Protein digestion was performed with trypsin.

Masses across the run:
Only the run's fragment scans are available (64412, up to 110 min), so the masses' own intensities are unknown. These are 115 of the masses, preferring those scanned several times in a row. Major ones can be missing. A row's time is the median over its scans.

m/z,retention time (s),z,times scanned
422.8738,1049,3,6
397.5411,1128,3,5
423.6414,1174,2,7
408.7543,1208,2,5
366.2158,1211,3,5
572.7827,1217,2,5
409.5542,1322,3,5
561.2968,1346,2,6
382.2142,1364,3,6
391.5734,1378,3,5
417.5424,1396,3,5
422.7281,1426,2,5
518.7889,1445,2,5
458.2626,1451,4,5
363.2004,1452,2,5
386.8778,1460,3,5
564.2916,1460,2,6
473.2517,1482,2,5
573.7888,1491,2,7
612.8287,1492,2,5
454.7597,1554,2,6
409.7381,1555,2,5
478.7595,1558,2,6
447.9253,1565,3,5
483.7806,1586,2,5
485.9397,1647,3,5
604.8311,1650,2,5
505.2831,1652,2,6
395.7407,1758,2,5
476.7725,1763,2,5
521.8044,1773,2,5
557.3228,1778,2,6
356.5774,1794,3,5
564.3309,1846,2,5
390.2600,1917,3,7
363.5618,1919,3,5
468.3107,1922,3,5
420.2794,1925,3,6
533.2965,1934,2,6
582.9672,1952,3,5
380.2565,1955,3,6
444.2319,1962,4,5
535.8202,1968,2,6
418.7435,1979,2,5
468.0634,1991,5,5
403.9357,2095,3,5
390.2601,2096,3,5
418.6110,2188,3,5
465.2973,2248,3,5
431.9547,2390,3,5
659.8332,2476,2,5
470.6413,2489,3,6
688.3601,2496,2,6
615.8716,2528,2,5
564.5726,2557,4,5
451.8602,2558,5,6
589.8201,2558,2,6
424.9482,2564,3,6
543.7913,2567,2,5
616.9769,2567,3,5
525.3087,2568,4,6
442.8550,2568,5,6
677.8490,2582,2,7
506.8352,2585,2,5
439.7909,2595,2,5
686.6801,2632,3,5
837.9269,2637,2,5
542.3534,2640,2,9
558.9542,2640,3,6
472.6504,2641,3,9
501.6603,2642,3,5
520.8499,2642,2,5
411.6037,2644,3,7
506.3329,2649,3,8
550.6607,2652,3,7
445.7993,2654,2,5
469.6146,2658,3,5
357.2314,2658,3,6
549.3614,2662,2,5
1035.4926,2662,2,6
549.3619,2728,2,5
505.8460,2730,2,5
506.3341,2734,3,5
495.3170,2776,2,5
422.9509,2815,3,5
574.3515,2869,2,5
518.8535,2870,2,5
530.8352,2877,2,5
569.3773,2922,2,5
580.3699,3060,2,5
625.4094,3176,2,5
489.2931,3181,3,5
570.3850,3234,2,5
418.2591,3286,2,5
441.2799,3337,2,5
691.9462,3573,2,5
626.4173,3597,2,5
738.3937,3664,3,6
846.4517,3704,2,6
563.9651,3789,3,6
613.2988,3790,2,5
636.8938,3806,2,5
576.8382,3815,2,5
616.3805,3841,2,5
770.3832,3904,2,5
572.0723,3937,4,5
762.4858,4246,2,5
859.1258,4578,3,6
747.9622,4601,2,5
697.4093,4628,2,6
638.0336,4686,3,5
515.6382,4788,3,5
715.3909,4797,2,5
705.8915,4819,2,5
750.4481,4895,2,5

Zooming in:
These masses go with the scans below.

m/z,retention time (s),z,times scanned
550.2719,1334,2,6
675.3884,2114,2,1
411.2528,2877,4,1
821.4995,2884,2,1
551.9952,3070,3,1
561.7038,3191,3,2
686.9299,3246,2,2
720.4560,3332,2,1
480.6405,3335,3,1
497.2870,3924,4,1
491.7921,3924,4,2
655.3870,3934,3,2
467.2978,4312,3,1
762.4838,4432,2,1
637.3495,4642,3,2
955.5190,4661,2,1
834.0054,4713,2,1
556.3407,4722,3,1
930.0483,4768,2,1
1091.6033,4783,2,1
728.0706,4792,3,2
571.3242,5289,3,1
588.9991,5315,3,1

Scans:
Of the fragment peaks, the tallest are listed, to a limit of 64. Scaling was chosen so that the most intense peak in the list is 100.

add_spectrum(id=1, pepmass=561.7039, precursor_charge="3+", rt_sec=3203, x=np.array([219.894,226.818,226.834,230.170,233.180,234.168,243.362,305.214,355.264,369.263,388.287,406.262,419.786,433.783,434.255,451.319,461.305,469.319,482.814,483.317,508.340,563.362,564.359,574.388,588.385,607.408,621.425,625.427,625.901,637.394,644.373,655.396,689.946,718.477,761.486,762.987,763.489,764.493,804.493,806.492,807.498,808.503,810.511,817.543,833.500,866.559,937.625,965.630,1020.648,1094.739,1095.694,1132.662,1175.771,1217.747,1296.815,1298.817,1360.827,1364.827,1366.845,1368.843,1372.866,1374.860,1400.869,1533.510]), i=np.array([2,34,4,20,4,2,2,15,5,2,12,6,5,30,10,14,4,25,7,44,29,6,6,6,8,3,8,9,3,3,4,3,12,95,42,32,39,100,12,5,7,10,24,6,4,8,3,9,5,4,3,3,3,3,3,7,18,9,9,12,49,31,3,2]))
Identified fragments: [(451.319, "y1"), (508.340, "y2"), (621.425, "y3"), (718.477, "y4"), (817.543, "y5"), (625.427, "y6++"), (434.255, "b1"), (866.559, "b2"), (433.783, "b2++"), (965.630, "b3"), (483.317, "b3++"), (1175.771, "b5"), (588.385, "b5++"), (406.262, "a1"), (937.625, "a3"), (305.214, "whole tag")]
Candidate: [+304.2071]-EK[+304.2071]VPLGK[+304.2071]
Confidence in the match: 0.99
Next best: none found

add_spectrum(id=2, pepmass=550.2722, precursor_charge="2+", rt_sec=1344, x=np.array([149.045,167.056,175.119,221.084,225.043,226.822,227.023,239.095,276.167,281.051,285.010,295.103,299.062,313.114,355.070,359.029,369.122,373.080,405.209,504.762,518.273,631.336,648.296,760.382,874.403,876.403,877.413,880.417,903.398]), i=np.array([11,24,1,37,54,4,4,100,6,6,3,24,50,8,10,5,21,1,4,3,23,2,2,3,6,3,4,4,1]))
Identified fragments: [(175.119, "y1"), (276.167, "y2"), (405.209, "y3"), (648.296, "y6"), (631.336, "b4-CH4SO"), (760.382, "b5-CH4SO"), (518.273, "p-CH4SO++")]
Candidate: [+304.2071]-M[+15.9949]GADETR
Confidence in the match: 0.90
Next best: none found

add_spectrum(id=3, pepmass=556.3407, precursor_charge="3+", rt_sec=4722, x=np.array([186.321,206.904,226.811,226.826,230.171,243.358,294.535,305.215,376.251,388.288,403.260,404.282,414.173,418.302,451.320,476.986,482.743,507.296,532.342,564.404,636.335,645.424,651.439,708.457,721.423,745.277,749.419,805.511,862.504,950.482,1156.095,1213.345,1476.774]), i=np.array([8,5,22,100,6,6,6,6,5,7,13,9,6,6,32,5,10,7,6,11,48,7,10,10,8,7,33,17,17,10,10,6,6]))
Identified fragments: [(451.320, "y1"), (564.404, "y2"), (651.439, "y3"), (708.457, "y4"), (805.511, "y5"), (403.260, "y5++"), (376.251, "b1"), (507.296, "b2"), (636.335, "b3"), (749.419, "b4"), (862.504, "b5"), (721.423, "a4"), (305.215, "whole tag")]
Candidate: [+304.2071]-AMEILPGSLK[+304.2071]
Confidence in the match: 0.99
Next best: none found

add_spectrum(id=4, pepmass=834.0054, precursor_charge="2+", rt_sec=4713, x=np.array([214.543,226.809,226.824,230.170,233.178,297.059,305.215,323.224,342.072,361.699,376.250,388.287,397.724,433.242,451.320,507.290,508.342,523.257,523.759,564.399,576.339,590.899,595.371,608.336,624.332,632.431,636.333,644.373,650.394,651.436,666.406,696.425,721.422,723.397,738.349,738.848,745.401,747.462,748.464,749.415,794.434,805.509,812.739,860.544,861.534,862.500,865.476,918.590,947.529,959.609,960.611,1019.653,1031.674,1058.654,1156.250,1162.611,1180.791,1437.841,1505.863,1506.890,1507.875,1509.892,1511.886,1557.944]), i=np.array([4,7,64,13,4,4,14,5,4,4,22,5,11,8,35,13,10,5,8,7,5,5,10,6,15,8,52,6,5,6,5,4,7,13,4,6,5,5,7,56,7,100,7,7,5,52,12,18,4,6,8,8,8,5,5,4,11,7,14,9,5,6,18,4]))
Same neutral mass as scan 3, at another charge and at about the same time. The peaks in common include scan 3's b2, b3, b4, b5, y1, y2, y3 and y5.
Identified fragments: [(451.320, "y1"), (564.399, "y2"), (651.436, "y3"), (805.509, "y5"), (918.590, "y6"), (1031.674, "y7"), (376.250, "b1"), (507.290, "b2"), (636.333, "b3"), (749.415, "b4"), (862.500, "b5"), (608.336, "a3"), (721.422, "a4"), (305.215, "whole tag")]
Candidate: [+304.2071]-AMEILPGSLK[+304.2071]
Confidence in the match: 0.99
Next best: none found

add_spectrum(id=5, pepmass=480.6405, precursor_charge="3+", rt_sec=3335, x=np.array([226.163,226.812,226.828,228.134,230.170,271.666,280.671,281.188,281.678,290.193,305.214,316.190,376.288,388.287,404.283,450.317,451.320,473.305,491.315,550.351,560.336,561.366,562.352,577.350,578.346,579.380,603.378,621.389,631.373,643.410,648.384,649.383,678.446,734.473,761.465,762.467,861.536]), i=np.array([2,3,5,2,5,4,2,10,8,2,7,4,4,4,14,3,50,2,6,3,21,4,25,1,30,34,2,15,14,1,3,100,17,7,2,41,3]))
Identified fragments: [(451.320, "y1"), (226.163, "y1++"), (579.380, "y2"), (290.193, "y2++"), (678.446, "y3"), (404.283, "b1"), (491.315, "b2"), (578.346, "b3"), (649.383, "b4"), (762.467, "b5"), (861.536, "b6"), (561.366, "y2-H2O"), (562.352, "y2-NH3"), (281.678, "y2-NH3++"), (473.305, "b2-H2O"), (560.336, "b3-H2O"), (631.373, "b4-H2O"), (376.288, "a1"), (550.351, "a3"), (621.389, "a4"), (734.473, "a5"), (228.134, "internal-VQ"), (305.214, "whole tag")]
Candidate: [+304.2071]-VSSAIVQK[+304.2071]
Confidence in the match: 0.99
Next best: none found

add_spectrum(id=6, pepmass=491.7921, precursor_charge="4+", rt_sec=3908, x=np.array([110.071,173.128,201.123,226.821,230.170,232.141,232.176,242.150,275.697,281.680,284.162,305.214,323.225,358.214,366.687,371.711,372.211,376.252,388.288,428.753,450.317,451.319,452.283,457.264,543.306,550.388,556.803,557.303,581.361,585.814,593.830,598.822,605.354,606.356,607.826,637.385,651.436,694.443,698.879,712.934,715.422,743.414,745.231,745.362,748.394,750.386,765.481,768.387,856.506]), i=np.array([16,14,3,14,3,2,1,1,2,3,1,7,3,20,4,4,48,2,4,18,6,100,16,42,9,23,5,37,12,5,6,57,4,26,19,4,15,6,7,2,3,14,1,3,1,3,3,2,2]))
Identified fragments: [(451.319, "y1"), (550.388, "y2"), (275.697, "y2++"), (651.436, "y3"), (452.283, "b1"), (606.356, "b3"), (743.414, "b4"), (372.211, "b4++"), (856.506, "b5"), (428.753, "b5++"), (457.264, "b6++"), (557.303, "b8++"), (607.826, "b9++"), (598.822, "b9-H2O++"), (698.879, "b11-H2O++"), (715.422, "a4"), (173.128, "internal-TV-CO"), (201.123, "internal-TV"), (242.150, "internal-LGA"), (110.071, "imm(H)"), (305.214, "whole tag")]
Candidate: [+304.2071]-FPGHLGAETVTVK[+304.2071]
Confidence in the match: 0.99
Next best: none found

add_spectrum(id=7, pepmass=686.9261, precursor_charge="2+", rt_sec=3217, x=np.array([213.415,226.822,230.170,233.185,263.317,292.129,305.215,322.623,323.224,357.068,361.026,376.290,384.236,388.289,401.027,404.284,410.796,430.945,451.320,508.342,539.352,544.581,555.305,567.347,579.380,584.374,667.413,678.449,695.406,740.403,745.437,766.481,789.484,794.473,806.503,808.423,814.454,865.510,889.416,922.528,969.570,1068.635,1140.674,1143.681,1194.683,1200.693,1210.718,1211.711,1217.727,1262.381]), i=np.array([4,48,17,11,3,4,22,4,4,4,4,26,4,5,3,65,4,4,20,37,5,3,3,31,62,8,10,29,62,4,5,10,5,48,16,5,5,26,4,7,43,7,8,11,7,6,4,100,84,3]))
Identified fragments: [(451.320, "y1"), (508.342, "y2"), (579.380, "y3"), (678.449, "y4"), (806.503, "y5"), (969.570, "y6"), (404.284, "b1"), (567.347, "b2"), (695.406, "b3"), (794.473, "b4"), (865.510, "b5"), (922.528, "b6"), (789.484, "y5-NH3"), (376.290, "a1"), (539.352, "a2"), (667.413, "a3"), (766.481, "a4"), (292.129, "internal-YQ"), (305.215, "whole tag")]
Candidate: [+304.2071]-VYQVAGK[+304.2071]
Confidence in the match: 0.99
Next best: none found

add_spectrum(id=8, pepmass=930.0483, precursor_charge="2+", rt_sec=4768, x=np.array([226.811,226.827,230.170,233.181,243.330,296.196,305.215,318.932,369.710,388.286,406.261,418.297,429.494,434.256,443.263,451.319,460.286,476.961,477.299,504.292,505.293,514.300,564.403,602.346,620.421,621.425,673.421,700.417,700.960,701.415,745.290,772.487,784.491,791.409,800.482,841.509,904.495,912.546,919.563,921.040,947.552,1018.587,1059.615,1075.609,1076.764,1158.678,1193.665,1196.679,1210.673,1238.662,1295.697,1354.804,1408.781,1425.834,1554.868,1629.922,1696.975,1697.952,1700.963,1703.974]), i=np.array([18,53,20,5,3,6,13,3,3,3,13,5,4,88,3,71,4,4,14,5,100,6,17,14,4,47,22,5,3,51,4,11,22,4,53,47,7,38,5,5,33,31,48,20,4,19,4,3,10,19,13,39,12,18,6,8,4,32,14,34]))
Identified fragments: [(451.319, "y1"), (564.403, "y2"), (621.425, "y3"), (784.491, "y4"), (841.509, "y5"), (912.546, "y6"), (1059.615, "y7"), (1158.678, "y8"), (1354.804, "y10"), (1425.834, "y11"), (434.256, "b1"), (505.293, "b2"), (602.346, "b3"), (701.415, "b4"), (800.482, "b5"), (947.552, "b6"), (1018.587, "b7"), (1075.609, "b8"), (1238.662, "b9"), (1295.697, "b10"), (1408.781, "b11"), (406.261, "a1"), (477.299, "a2"), (673.421, "a4"), (772.487, "a5"), (1210.673, "a9"), (921.040, "p-H2O++"), (296.196, "internal-PVV"), (443.263, "internal-PVVF"), (514.300, "internal-PVVFA"), (305.215, "whole tag")]
Candidate: [+304.2071]-EAPVVFAGYGIK[+304.2071]
Confidence in the match: 0.99
Next best: none found

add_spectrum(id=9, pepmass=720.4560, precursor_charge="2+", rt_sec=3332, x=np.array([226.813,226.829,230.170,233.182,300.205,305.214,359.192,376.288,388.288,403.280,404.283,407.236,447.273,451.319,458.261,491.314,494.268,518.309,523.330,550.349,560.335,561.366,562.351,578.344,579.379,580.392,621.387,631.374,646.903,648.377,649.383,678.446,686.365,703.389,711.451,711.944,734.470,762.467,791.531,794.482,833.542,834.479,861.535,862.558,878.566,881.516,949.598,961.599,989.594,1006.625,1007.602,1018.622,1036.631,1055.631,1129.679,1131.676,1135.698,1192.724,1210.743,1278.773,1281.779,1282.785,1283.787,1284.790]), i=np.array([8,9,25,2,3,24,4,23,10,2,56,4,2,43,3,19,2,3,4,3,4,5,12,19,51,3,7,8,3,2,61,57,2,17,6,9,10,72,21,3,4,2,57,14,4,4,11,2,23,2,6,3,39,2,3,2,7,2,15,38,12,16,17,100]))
The same neutral mass as scan 5, in a different charge state and at about the same time. Recurring here: scan 5's b2, b3, b4, b5, b6, y1, y2 and y3.
Identified fragments: [(451.319, "y1"), (579.379, "y2"), (678.446, "y3"), (791.531, "y4"), (949.598, "y6"), (1036.631, "y7"), (404.283, "b1"), (491.314, "b2"), (578.344, "b3"), (649.383, "b4"), (762.467, "b5"), (861.535, "b6"), (989.594, "b7"), (561.366, "y2-H2O"), (562.351, "y2-NH3"), (1018.622, "y7-H2O"), (560.335, "b3-H2O"), (631.374, "b4-H2O"), (376.288, "a1"), (550.349, "a3"), (621.387, "a4"), (734.470, "a5"), (833.542, "a6"), (961.599, "a7"), (711.451, "p-H2O++"), (711.944, "p-NH3++"), (359.192, "internal-SSAI"), (305.214, "whole tag")]
Candidate: [+304.2071]-VSSAIVQK[+304.2071]
Confidence in the match: 0.99
Next best: none found

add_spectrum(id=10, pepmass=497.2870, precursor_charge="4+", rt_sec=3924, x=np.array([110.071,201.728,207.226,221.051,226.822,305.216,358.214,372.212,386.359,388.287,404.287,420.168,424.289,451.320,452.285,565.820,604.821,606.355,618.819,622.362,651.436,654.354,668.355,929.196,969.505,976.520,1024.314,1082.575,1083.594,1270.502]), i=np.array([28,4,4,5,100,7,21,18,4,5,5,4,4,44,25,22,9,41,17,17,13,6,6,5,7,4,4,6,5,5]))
Against scan 6, this peptide measures about 21.98 Da heavier. Shared peaks include scan 6's b1, b3, b4++, y1 and y3. Shifted by that mass, divided by the ion's charge: scan 6's b9++ to 618.819.
Identified fragments: [(451.320, "y1"), (651.436, "y3"), (565.820, "y8++"), (622.362, "y9++"), (452.285, "b1"), (606.355, "b3"), (372.212, "b4++"), (618.819, "b9++"), (668.355, "b10++"), (424.289, "a1"), (110.071, "imm(H)"), (305.216, "whole tag")]
Candidate: [+304.2071]-FPGHLGAETVTVK[+304.2071] and a sodium ion in place of a proton (+21.982 Da), position not fixed by the fragments
Confidence in the match: 0.90
Next best: none found

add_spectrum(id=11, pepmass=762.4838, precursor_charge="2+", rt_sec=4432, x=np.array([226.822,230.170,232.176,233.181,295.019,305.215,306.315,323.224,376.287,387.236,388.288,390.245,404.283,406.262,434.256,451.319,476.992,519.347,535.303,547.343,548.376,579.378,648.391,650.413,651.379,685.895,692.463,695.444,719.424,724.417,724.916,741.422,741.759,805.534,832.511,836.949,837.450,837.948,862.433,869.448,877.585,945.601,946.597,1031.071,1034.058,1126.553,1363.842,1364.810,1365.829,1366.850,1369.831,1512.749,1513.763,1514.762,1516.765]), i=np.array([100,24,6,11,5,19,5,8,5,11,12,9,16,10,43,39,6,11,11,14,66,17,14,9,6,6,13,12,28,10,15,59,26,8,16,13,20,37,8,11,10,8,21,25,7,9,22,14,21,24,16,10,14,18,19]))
Identified fragments: [(451.319, "y1"), (579.378, "y2"), (692.463, "y3"), (805.534, "y4"), (434.256, "b1"), (535.303, "b2"), (648.391, "b3"), (719.424, "b4"), (832.511, "b5"), (945.601, "b6"), (406.262, "a1"), (305.215, "whole tag")]
Candidate: [+304.2071]-ETLALLQK[+304.2071]
Confidence in the match: 0.99
Next best: none found

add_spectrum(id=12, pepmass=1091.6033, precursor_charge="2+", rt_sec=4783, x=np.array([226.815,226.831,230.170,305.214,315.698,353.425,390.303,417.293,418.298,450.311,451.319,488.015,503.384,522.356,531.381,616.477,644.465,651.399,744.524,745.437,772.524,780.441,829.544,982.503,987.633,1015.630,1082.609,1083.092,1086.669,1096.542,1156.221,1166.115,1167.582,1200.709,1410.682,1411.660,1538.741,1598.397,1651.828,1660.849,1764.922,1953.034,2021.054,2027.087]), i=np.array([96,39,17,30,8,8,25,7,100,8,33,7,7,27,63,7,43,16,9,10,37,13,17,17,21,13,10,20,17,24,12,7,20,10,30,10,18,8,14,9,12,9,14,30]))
Identified fragments: [(451.319, "y1"), (522.356, "y2"), (651.399, "y3"), (780.441, "y4"), (982.503, "y6"), (1096.542, "y7"), (1167.582, "y8"), (1410.682, "y10"), (1538.741, "y11"), (1651.828, "y12"), (1764.922, "y13"), (418.298, "b1"), (531.381, "b2"), (644.465, "b3"), (772.524, "b4"), (829.544, "b5"), (1015.630, "b6"), (1086.669, "b7"), (1200.709, "b8"), (1660.849, "b12"), (390.303, "a1"), (503.384, "a2"), (616.477, "a3"), (744.524, "a4"), (987.633, "a6"), (1082.609, "p-H2O++"), (1083.092, "p-NH3++"), (305.214, "whole tag")]
Candidate: [+304.2071]-IILQGWANSDEEAK[+304.2071]
Confidence in the match: 0.99
Next best: none found

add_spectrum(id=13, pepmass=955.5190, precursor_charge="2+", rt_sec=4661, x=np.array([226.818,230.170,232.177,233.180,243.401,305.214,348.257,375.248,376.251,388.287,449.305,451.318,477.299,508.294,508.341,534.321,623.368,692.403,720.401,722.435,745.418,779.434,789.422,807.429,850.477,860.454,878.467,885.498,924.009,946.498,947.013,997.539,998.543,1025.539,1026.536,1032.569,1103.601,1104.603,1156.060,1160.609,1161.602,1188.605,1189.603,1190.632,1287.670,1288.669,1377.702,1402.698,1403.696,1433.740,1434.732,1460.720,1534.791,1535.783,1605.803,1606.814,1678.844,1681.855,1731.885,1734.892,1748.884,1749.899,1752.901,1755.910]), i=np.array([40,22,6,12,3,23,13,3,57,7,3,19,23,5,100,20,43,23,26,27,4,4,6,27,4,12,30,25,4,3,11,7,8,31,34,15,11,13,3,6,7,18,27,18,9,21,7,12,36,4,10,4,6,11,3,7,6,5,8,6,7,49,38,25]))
Identified fragments: [(451.318, "y1"), (508.341, "y2"), (623.368, "y3"), (722.435, "y4"), (885.498, "y5"), (1032.569, "y6"), (1103.601, "y7"), (1190.632, "y8"), (1433.740, "y10"), (1534.791, "y11"), (376.251, "b1"), (477.299, "b2"), (534.321, "b3"), (720.401, "b4"), (807.429, "b5"), (878.467, "b6"), (1025.539, "b7"), (1188.605, "b8"), (1287.670, "b9"), (1402.698, "b10"), (789.422, "b5-H2O"), (860.454, "b6-H2O"), (348.257, "a1"), (449.305, "a2"), (692.403, "a4"), (779.434, "a5"), (850.477, "a6"), (997.539, "a7"), (1160.609, "a8"), (947.013, "p-NH3++"), (305.214, "whole tag"), (998.543, "a7 13C"), (1026.536, "b7 13C"), (1104.603, "y7 13C")]
Candidate: [+304.2071]-ATGWSAFYVDGK[+304.2071]
Confidence in the match: 0.99
Next best: none found

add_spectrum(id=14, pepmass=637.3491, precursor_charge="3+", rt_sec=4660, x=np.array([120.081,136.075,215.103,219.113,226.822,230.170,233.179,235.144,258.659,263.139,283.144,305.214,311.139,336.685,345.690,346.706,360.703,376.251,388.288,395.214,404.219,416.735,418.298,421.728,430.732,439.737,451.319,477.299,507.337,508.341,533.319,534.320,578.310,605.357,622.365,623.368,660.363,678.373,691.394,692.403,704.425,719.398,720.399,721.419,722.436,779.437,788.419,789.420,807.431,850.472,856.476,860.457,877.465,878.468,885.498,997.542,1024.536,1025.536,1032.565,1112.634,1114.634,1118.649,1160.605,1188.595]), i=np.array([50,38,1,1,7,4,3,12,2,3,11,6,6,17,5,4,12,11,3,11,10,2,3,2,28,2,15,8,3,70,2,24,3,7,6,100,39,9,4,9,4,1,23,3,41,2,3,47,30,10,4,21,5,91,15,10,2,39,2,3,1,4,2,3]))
Same neutral mass as scan 13, in a different charge state and at about the same time. Shared peaks include scan 13's b7, b8, y1, y2, y3, y4, y5 and y6.
Identified fragments: [(451.319, "y1"), (508.341, "y2"), (623.368, "y3"), (722.436, "y4"), (885.498, "y5"), (1032.565, "y6"), (376.251, "b1"), (477.299, "b2"), (534.320, "b3"), (720.399, "b4"), (807.431, "b5"), (878.468, "b6"), (1025.536, "b7"), (1188.595, "b8"), (605.357, "y3-H2O"), (704.425, "y4-H2O"), (789.420, "b5-H2O"), (860.457, "b6-H2O"), (692.403, "a4"), (779.437, "a5"), (850.472, "a6"), (997.542, "a7"), (1160.605, "a8"), (215.103, "internal-VD"), (219.113, "internal-AF"), (235.144, "internal-YV-CO"), (263.139, "internal-YV"), (283.144, "internal-FY-CO"), (311.139, "internal-FY"), (120.081, "imm(F)"), (136.075, "imm(Y)"), (305.214, "whole tag")]
Candidate: [+304.2071]-ATGWSAFYVDGK[+304.2071]
Confidence in the match: 0.99
Next best: none found

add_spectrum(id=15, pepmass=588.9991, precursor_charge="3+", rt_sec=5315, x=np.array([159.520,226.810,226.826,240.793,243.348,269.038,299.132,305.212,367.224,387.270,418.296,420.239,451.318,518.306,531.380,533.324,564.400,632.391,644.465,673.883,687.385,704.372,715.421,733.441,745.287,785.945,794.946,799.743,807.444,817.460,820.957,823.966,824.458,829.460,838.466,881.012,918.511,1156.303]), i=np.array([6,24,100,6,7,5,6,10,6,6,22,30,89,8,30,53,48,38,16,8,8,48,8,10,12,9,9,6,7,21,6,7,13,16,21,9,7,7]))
Identified fragments: [(387.270, "y3"), (518.306, "y4"), (704.372, "y6"), (817.460, "y7"), (918.511, "y8"), (420.239, "b1"), (533.324, "b2"), (632.391, "b3"), (733.441, "b4"), (715.421, "b4-H2O"), (829.460, "b5-H2O"), (305.212, "whole tag")]
Candidate: [+304.2071]-DIVTNTLDAMIVR
Confidence in the match: 0.99
Next best: none found

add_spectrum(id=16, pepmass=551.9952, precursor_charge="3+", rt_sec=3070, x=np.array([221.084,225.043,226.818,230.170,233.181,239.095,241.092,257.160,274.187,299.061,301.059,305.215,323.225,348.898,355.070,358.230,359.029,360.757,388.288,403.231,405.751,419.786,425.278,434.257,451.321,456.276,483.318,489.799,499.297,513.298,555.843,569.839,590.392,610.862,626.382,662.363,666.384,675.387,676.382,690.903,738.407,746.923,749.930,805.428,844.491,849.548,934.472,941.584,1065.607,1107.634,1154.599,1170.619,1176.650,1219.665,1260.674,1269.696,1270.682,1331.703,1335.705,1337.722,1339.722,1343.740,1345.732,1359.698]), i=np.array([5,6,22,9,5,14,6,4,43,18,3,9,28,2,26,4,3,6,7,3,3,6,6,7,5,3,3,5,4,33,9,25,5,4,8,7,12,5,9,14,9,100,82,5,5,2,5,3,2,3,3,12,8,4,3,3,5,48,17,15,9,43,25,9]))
Identified fragments: [(360.757, "y3++"), (849.548, "y4"), (425.278, "y4++"), (489.799, "y5++"), (1107.634, "y6"), (610.862, "y7++"), (434.257, "b1"), (676.382, "b3"), (805.428, "b4"), (934.472, "b5"), (590.392, "y2-NH3"), (305.215, "whole tag")]
Candidate: [+304.2071]-EIEEEIK[+304.2071]R
Confidence in the match: 0.90
Next best: none found

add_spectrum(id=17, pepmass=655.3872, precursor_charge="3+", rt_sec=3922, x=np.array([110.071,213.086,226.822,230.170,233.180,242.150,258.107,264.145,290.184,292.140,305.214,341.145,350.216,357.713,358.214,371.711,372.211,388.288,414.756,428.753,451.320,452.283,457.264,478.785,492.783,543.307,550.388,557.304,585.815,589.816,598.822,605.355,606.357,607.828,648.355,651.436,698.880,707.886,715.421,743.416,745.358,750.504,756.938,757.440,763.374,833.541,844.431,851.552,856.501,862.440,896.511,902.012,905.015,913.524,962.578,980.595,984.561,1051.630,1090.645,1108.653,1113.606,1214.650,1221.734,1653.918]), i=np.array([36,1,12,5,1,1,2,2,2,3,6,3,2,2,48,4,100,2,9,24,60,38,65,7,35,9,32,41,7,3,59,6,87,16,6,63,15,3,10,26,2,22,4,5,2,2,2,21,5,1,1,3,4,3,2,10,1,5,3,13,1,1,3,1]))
Same neutral mass as scan 6, in a different charge state and at about the same time. Shared peaks include that scan's b5, b5++, b6++, b8++, b9++, y1, y2 and y3.
Identified fragments: [(451.320, "y1"), (550.388, "y2"), (651.436, "y3"), (750.504, "y4"), (851.552, "y5"), (980.595, "y6"), (1051.630, "y7"), (1108.653, "y8"), (1221.734, "y9"), (756.938, "y12++"), (452.283, "b1"), (606.357, "b3"), (743.416, "b4"), (372.211, "b4++"), (856.501, "b5"), (428.753, "b5++"), (913.524, "b6"), (457.264, "b6++"), (984.561, "b7"), (492.783, "b7++"), (1113.606, "b8"), (557.304, "b8++"), (1214.650, "b9"), (607.828, "b9++"), (707.886, "b11++"), (833.541, "y5-H2O"), (962.578, "y6-H2O"), (1090.645, "y8-H2O"), (598.822, "b9-H2O++"), (648.355, "b10-H2O++"), (698.880, "b11-H2O++"), (715.421, "a4"), (242.150, "internal-LGA"), (258.107, "internal-GAE"), (292.140, "internal-PGH"), (110.071, "imm(H)"), (305.214, "whole tag"), (757.440, "y12++ 13C")]
Candidate: [+304.2071]-FPGHLGAETVTVK[+304.2071]
Confidence in the match: 0.99
Next best: none found

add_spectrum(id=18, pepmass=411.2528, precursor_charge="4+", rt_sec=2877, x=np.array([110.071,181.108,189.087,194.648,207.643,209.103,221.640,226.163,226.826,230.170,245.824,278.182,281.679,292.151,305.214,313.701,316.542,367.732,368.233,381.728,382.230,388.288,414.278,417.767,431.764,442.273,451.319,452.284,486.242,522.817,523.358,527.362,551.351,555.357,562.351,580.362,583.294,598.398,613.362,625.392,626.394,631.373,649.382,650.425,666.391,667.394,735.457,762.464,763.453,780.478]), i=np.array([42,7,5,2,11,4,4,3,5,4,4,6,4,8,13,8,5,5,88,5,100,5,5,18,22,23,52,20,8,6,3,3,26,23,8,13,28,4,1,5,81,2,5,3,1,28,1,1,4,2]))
Identified fragments: [(451.319, "y1"), (226.163, "y1++"), (580.362, "y2"), (667.394, "y3"), (780.478, "y4"), (442.273, "b1"), (221.640, "b1++"), (555.357, "b2"), (278.182, "b2++"), (626.394, "b3"), (313.701, "b3++"), (763.453, "b4"), (382.230, "b4++"), (431.764, "b5++"), (562.351, "y2-H2O"), (281.679, "y2-H2O++"), (649.382, "y3-H2O"), (762.464, "y4-H2O"), (522.817, "b7-H2O++"), (414.278, "a1"), (527.362, "a2"), (598.398, "a3"), (735.457, "a4"), (181.108, "internal-AH-CO"), (209.103, "internal-AH"), (110.071, "imm(H)"), (305.214, "whole tag")]
Candidate: [+304.2071]-HLAHVLSEK[+304.2071]
Confidence in the match: 0.99
Next best: none found

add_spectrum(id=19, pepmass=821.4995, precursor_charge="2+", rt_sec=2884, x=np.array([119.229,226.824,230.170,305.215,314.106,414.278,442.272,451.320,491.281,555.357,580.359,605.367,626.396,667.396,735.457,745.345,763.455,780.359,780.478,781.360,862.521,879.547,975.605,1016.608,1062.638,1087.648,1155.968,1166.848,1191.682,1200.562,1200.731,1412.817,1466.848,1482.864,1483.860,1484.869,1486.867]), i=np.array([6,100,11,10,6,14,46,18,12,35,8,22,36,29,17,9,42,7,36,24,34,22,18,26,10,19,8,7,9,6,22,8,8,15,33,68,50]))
Same neutral mass as scan 18, in a different charge state and at about the same time. Recurring here: scan 18's b1, b2, b3, b4, y1, y2, y3 and y4.
Identified fragments: [(451.320, "y1"), (580.359, "y2"), (667.396, "y3"), (780.478, "y4"), (879.547, "y5"), (1016.608, "y6"), (1087.648, "y7"), (1200.731, "y8"), (442.272, "b1"), (555.357, "b2"), (626.396, "b3"), (763.455, "b4"), (862.521, "b5"), (975.605, "b6"), (1062.638, "b7"), (1191.682, "b8"), (414.278, "a1"), (735.457, "a4"), (305.215, "whole tag")]
Candidate: [+304.2071]-HLAHVLSEK[+304.2071]
Confidence in the match: 0.99
Next best: none found

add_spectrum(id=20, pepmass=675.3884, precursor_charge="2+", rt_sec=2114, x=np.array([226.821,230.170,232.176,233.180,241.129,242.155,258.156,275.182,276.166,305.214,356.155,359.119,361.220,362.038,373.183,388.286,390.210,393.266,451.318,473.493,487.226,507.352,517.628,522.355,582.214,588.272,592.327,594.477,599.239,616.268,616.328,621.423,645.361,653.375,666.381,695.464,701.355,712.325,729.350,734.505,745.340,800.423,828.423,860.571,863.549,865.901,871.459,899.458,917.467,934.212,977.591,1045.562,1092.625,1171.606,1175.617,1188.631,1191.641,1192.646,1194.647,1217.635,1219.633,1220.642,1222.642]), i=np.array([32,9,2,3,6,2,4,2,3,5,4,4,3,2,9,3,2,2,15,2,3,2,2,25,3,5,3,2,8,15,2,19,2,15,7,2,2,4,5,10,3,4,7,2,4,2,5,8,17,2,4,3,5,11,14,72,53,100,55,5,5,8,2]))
Identified fragments: [(451.318, "y1"), (522.355, "y2"), (621.423, "y3"), (734.505, "y4"), (863.549, "y5"), (977.591, "y6"), (1092.625, "y7"), (258.156, "b2"), (373.183, "b3"), (487.226, "b4"), (616.268, "b5"), (729.350, "b6"), (828.423, "b7"), (899.458, "b8"), (241.129, "b2-NH3"), (356.155, "b3-NH3"), (599.239, "b5-NH3"), (712.325, "b6-NH3"), (588.272, "a5"), (701.355, "a6"), (800.423, "a7"), (871.459, "a8"), (666.381, "p-H2O++"), (359.119, "internal-DNE"), (305.214, "whole tag")]
Candidate: TRDNEIVAK[+304.2071]
Confidence in the match: 0.99
Next best: none found

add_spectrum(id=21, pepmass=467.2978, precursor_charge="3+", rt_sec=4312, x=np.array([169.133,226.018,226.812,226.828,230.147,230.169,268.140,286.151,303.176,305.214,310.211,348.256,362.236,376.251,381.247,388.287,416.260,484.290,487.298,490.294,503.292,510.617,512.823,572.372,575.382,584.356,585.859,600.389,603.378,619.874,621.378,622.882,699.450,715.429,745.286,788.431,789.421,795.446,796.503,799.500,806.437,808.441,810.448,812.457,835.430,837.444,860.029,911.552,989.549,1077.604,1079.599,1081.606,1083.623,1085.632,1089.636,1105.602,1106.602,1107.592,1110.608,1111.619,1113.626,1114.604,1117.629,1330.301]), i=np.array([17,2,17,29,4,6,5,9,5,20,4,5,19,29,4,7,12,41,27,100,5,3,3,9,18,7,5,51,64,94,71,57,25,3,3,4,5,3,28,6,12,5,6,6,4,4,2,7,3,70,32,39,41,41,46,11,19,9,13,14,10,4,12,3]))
Identified fragments: no ion series assigned
Candidate: unknown

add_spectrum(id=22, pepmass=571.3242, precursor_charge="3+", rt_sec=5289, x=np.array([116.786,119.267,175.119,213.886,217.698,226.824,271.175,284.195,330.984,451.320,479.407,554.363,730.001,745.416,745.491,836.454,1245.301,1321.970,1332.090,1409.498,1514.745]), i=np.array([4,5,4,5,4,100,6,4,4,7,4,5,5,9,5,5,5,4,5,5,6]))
Identified fragments: no ion series assigned
Candidate: none found

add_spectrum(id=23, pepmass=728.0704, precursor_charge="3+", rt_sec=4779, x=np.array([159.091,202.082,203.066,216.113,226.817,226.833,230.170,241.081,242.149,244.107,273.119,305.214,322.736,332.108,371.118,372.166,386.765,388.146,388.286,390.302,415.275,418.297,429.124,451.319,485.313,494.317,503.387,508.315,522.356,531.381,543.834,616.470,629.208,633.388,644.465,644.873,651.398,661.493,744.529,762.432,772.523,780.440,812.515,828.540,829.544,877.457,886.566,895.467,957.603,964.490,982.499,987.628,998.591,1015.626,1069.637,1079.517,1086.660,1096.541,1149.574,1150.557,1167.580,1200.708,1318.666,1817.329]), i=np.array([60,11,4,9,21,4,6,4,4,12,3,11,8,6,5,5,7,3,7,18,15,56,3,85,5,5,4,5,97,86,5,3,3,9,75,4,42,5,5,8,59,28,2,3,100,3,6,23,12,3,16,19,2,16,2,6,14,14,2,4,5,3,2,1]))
Same neutral mass as scan 12, in a different charge state and at about the same time. The peaks in common include that scan's b8, y1, y2, y3, y4, y6, y7 and y8.
Identified fragments: [(451.319, "y1"), (522.356, "y2"), (651.398, "y3"), (780.440, "y4"), (895.467, "y5"), (982.499, "y6"), (1096.541, "y7"), (1167.580, "y8"), (418.297, "b1"), (531.381, "b2"), (644.465, "b3"), (772.523, "b4"), (829.544, "b5"), (1015.626, "b6"), (1086.660, "b7"), (1200.708, "b8"), (633.388, "y3-H2O"), (762.432, "y4-H2O"), (877.457, "y5-H2O"), (964.490, "y6-H2O"), (1079.517, "y7-NH3"), (1149.574, "y8-H2O"), (1150.557, "y8-NH3"), (812.515, "b5-NH3"), (998.591, "b6-NH3"), (1069.637, "b7-NH3"), (390.302, "a1"), (503.387, "a2"), (616.470, "a3"), (744.529, "a4"), (987.628, "a6"), (202.082, "internal-NS"), (203.066, "internal-SD"), (216.113, "internal-GW-CO"), (242.149, "internal-LQ"), (244.107, "internal-GW"), (273.119, "internal-ANS"), (332.108, "internal-SDE"), (372.166, "internal-QGW"), (388.146, "internal-ANSD"), (159.091, "imm(W)"), (305.214, "whole tag")]
Candidate: [+304.2071]-IILQGWANSDEEAK[+304.2071]
Confidence in the match: 0.99
Next best: none found

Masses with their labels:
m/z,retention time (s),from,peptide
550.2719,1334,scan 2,[+304.2071]-M[+15.9949]GADETR
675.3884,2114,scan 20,TRDNEIVAK[+304.2071]
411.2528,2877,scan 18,[+304.2071]-HLAHVLSEK[+304.2071]
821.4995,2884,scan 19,[+304.2071]-HLAHVLSEK[+304.2071]
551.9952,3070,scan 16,[+304.2071]-EIEEEIK[+304.2071]R
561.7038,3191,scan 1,[+304.2071]-EK[+304.2071]VPLGK[+304.2071]
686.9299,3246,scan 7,[+304.2071]-VYQVAGK[+304.2071]
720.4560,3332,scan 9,[+304.2071]-VSSAIVQK[+304.2071]
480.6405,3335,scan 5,[+304.2071]-VSSAIVQK[+304.2071]
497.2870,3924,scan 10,"[+304.2071]-FPGHLGAETVTVK[+304.2071] plus a sodium ion in place of a proton (+21.982 Da), site not determined"
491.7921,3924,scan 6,[+304.2071]-FPGHLGAETVTVK[+304.2071]
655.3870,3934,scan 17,[+304.2071]-FPGHLGAETVTVK[+304.2071]
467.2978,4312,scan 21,unknown
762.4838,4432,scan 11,[+304.2071]-ETLALLQK[+304.2071]
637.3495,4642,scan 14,[+304.2071]-ATGWSAFYVDGK[+304.2071]
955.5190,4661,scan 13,[+304.2071]-ATGWSAFYVDGK[+304.2071]
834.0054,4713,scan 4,[+304.2071]-AMEILPGSLK[+304.2071]
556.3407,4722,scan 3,[+304.2071]-AMEILPGSLK[+304.2071]
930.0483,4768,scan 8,[+304.2071]-EAPVVFAGYGIK[+304.2071]
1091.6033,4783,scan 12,[+304.2071]-IILQGWANSDEEAK[+304.2071]
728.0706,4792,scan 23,[+304.2071]-IILQGWANSDEEAK[+304.2071]
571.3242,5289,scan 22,unknown
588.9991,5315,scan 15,[+304.2071]-DIVTNTLDAMIVR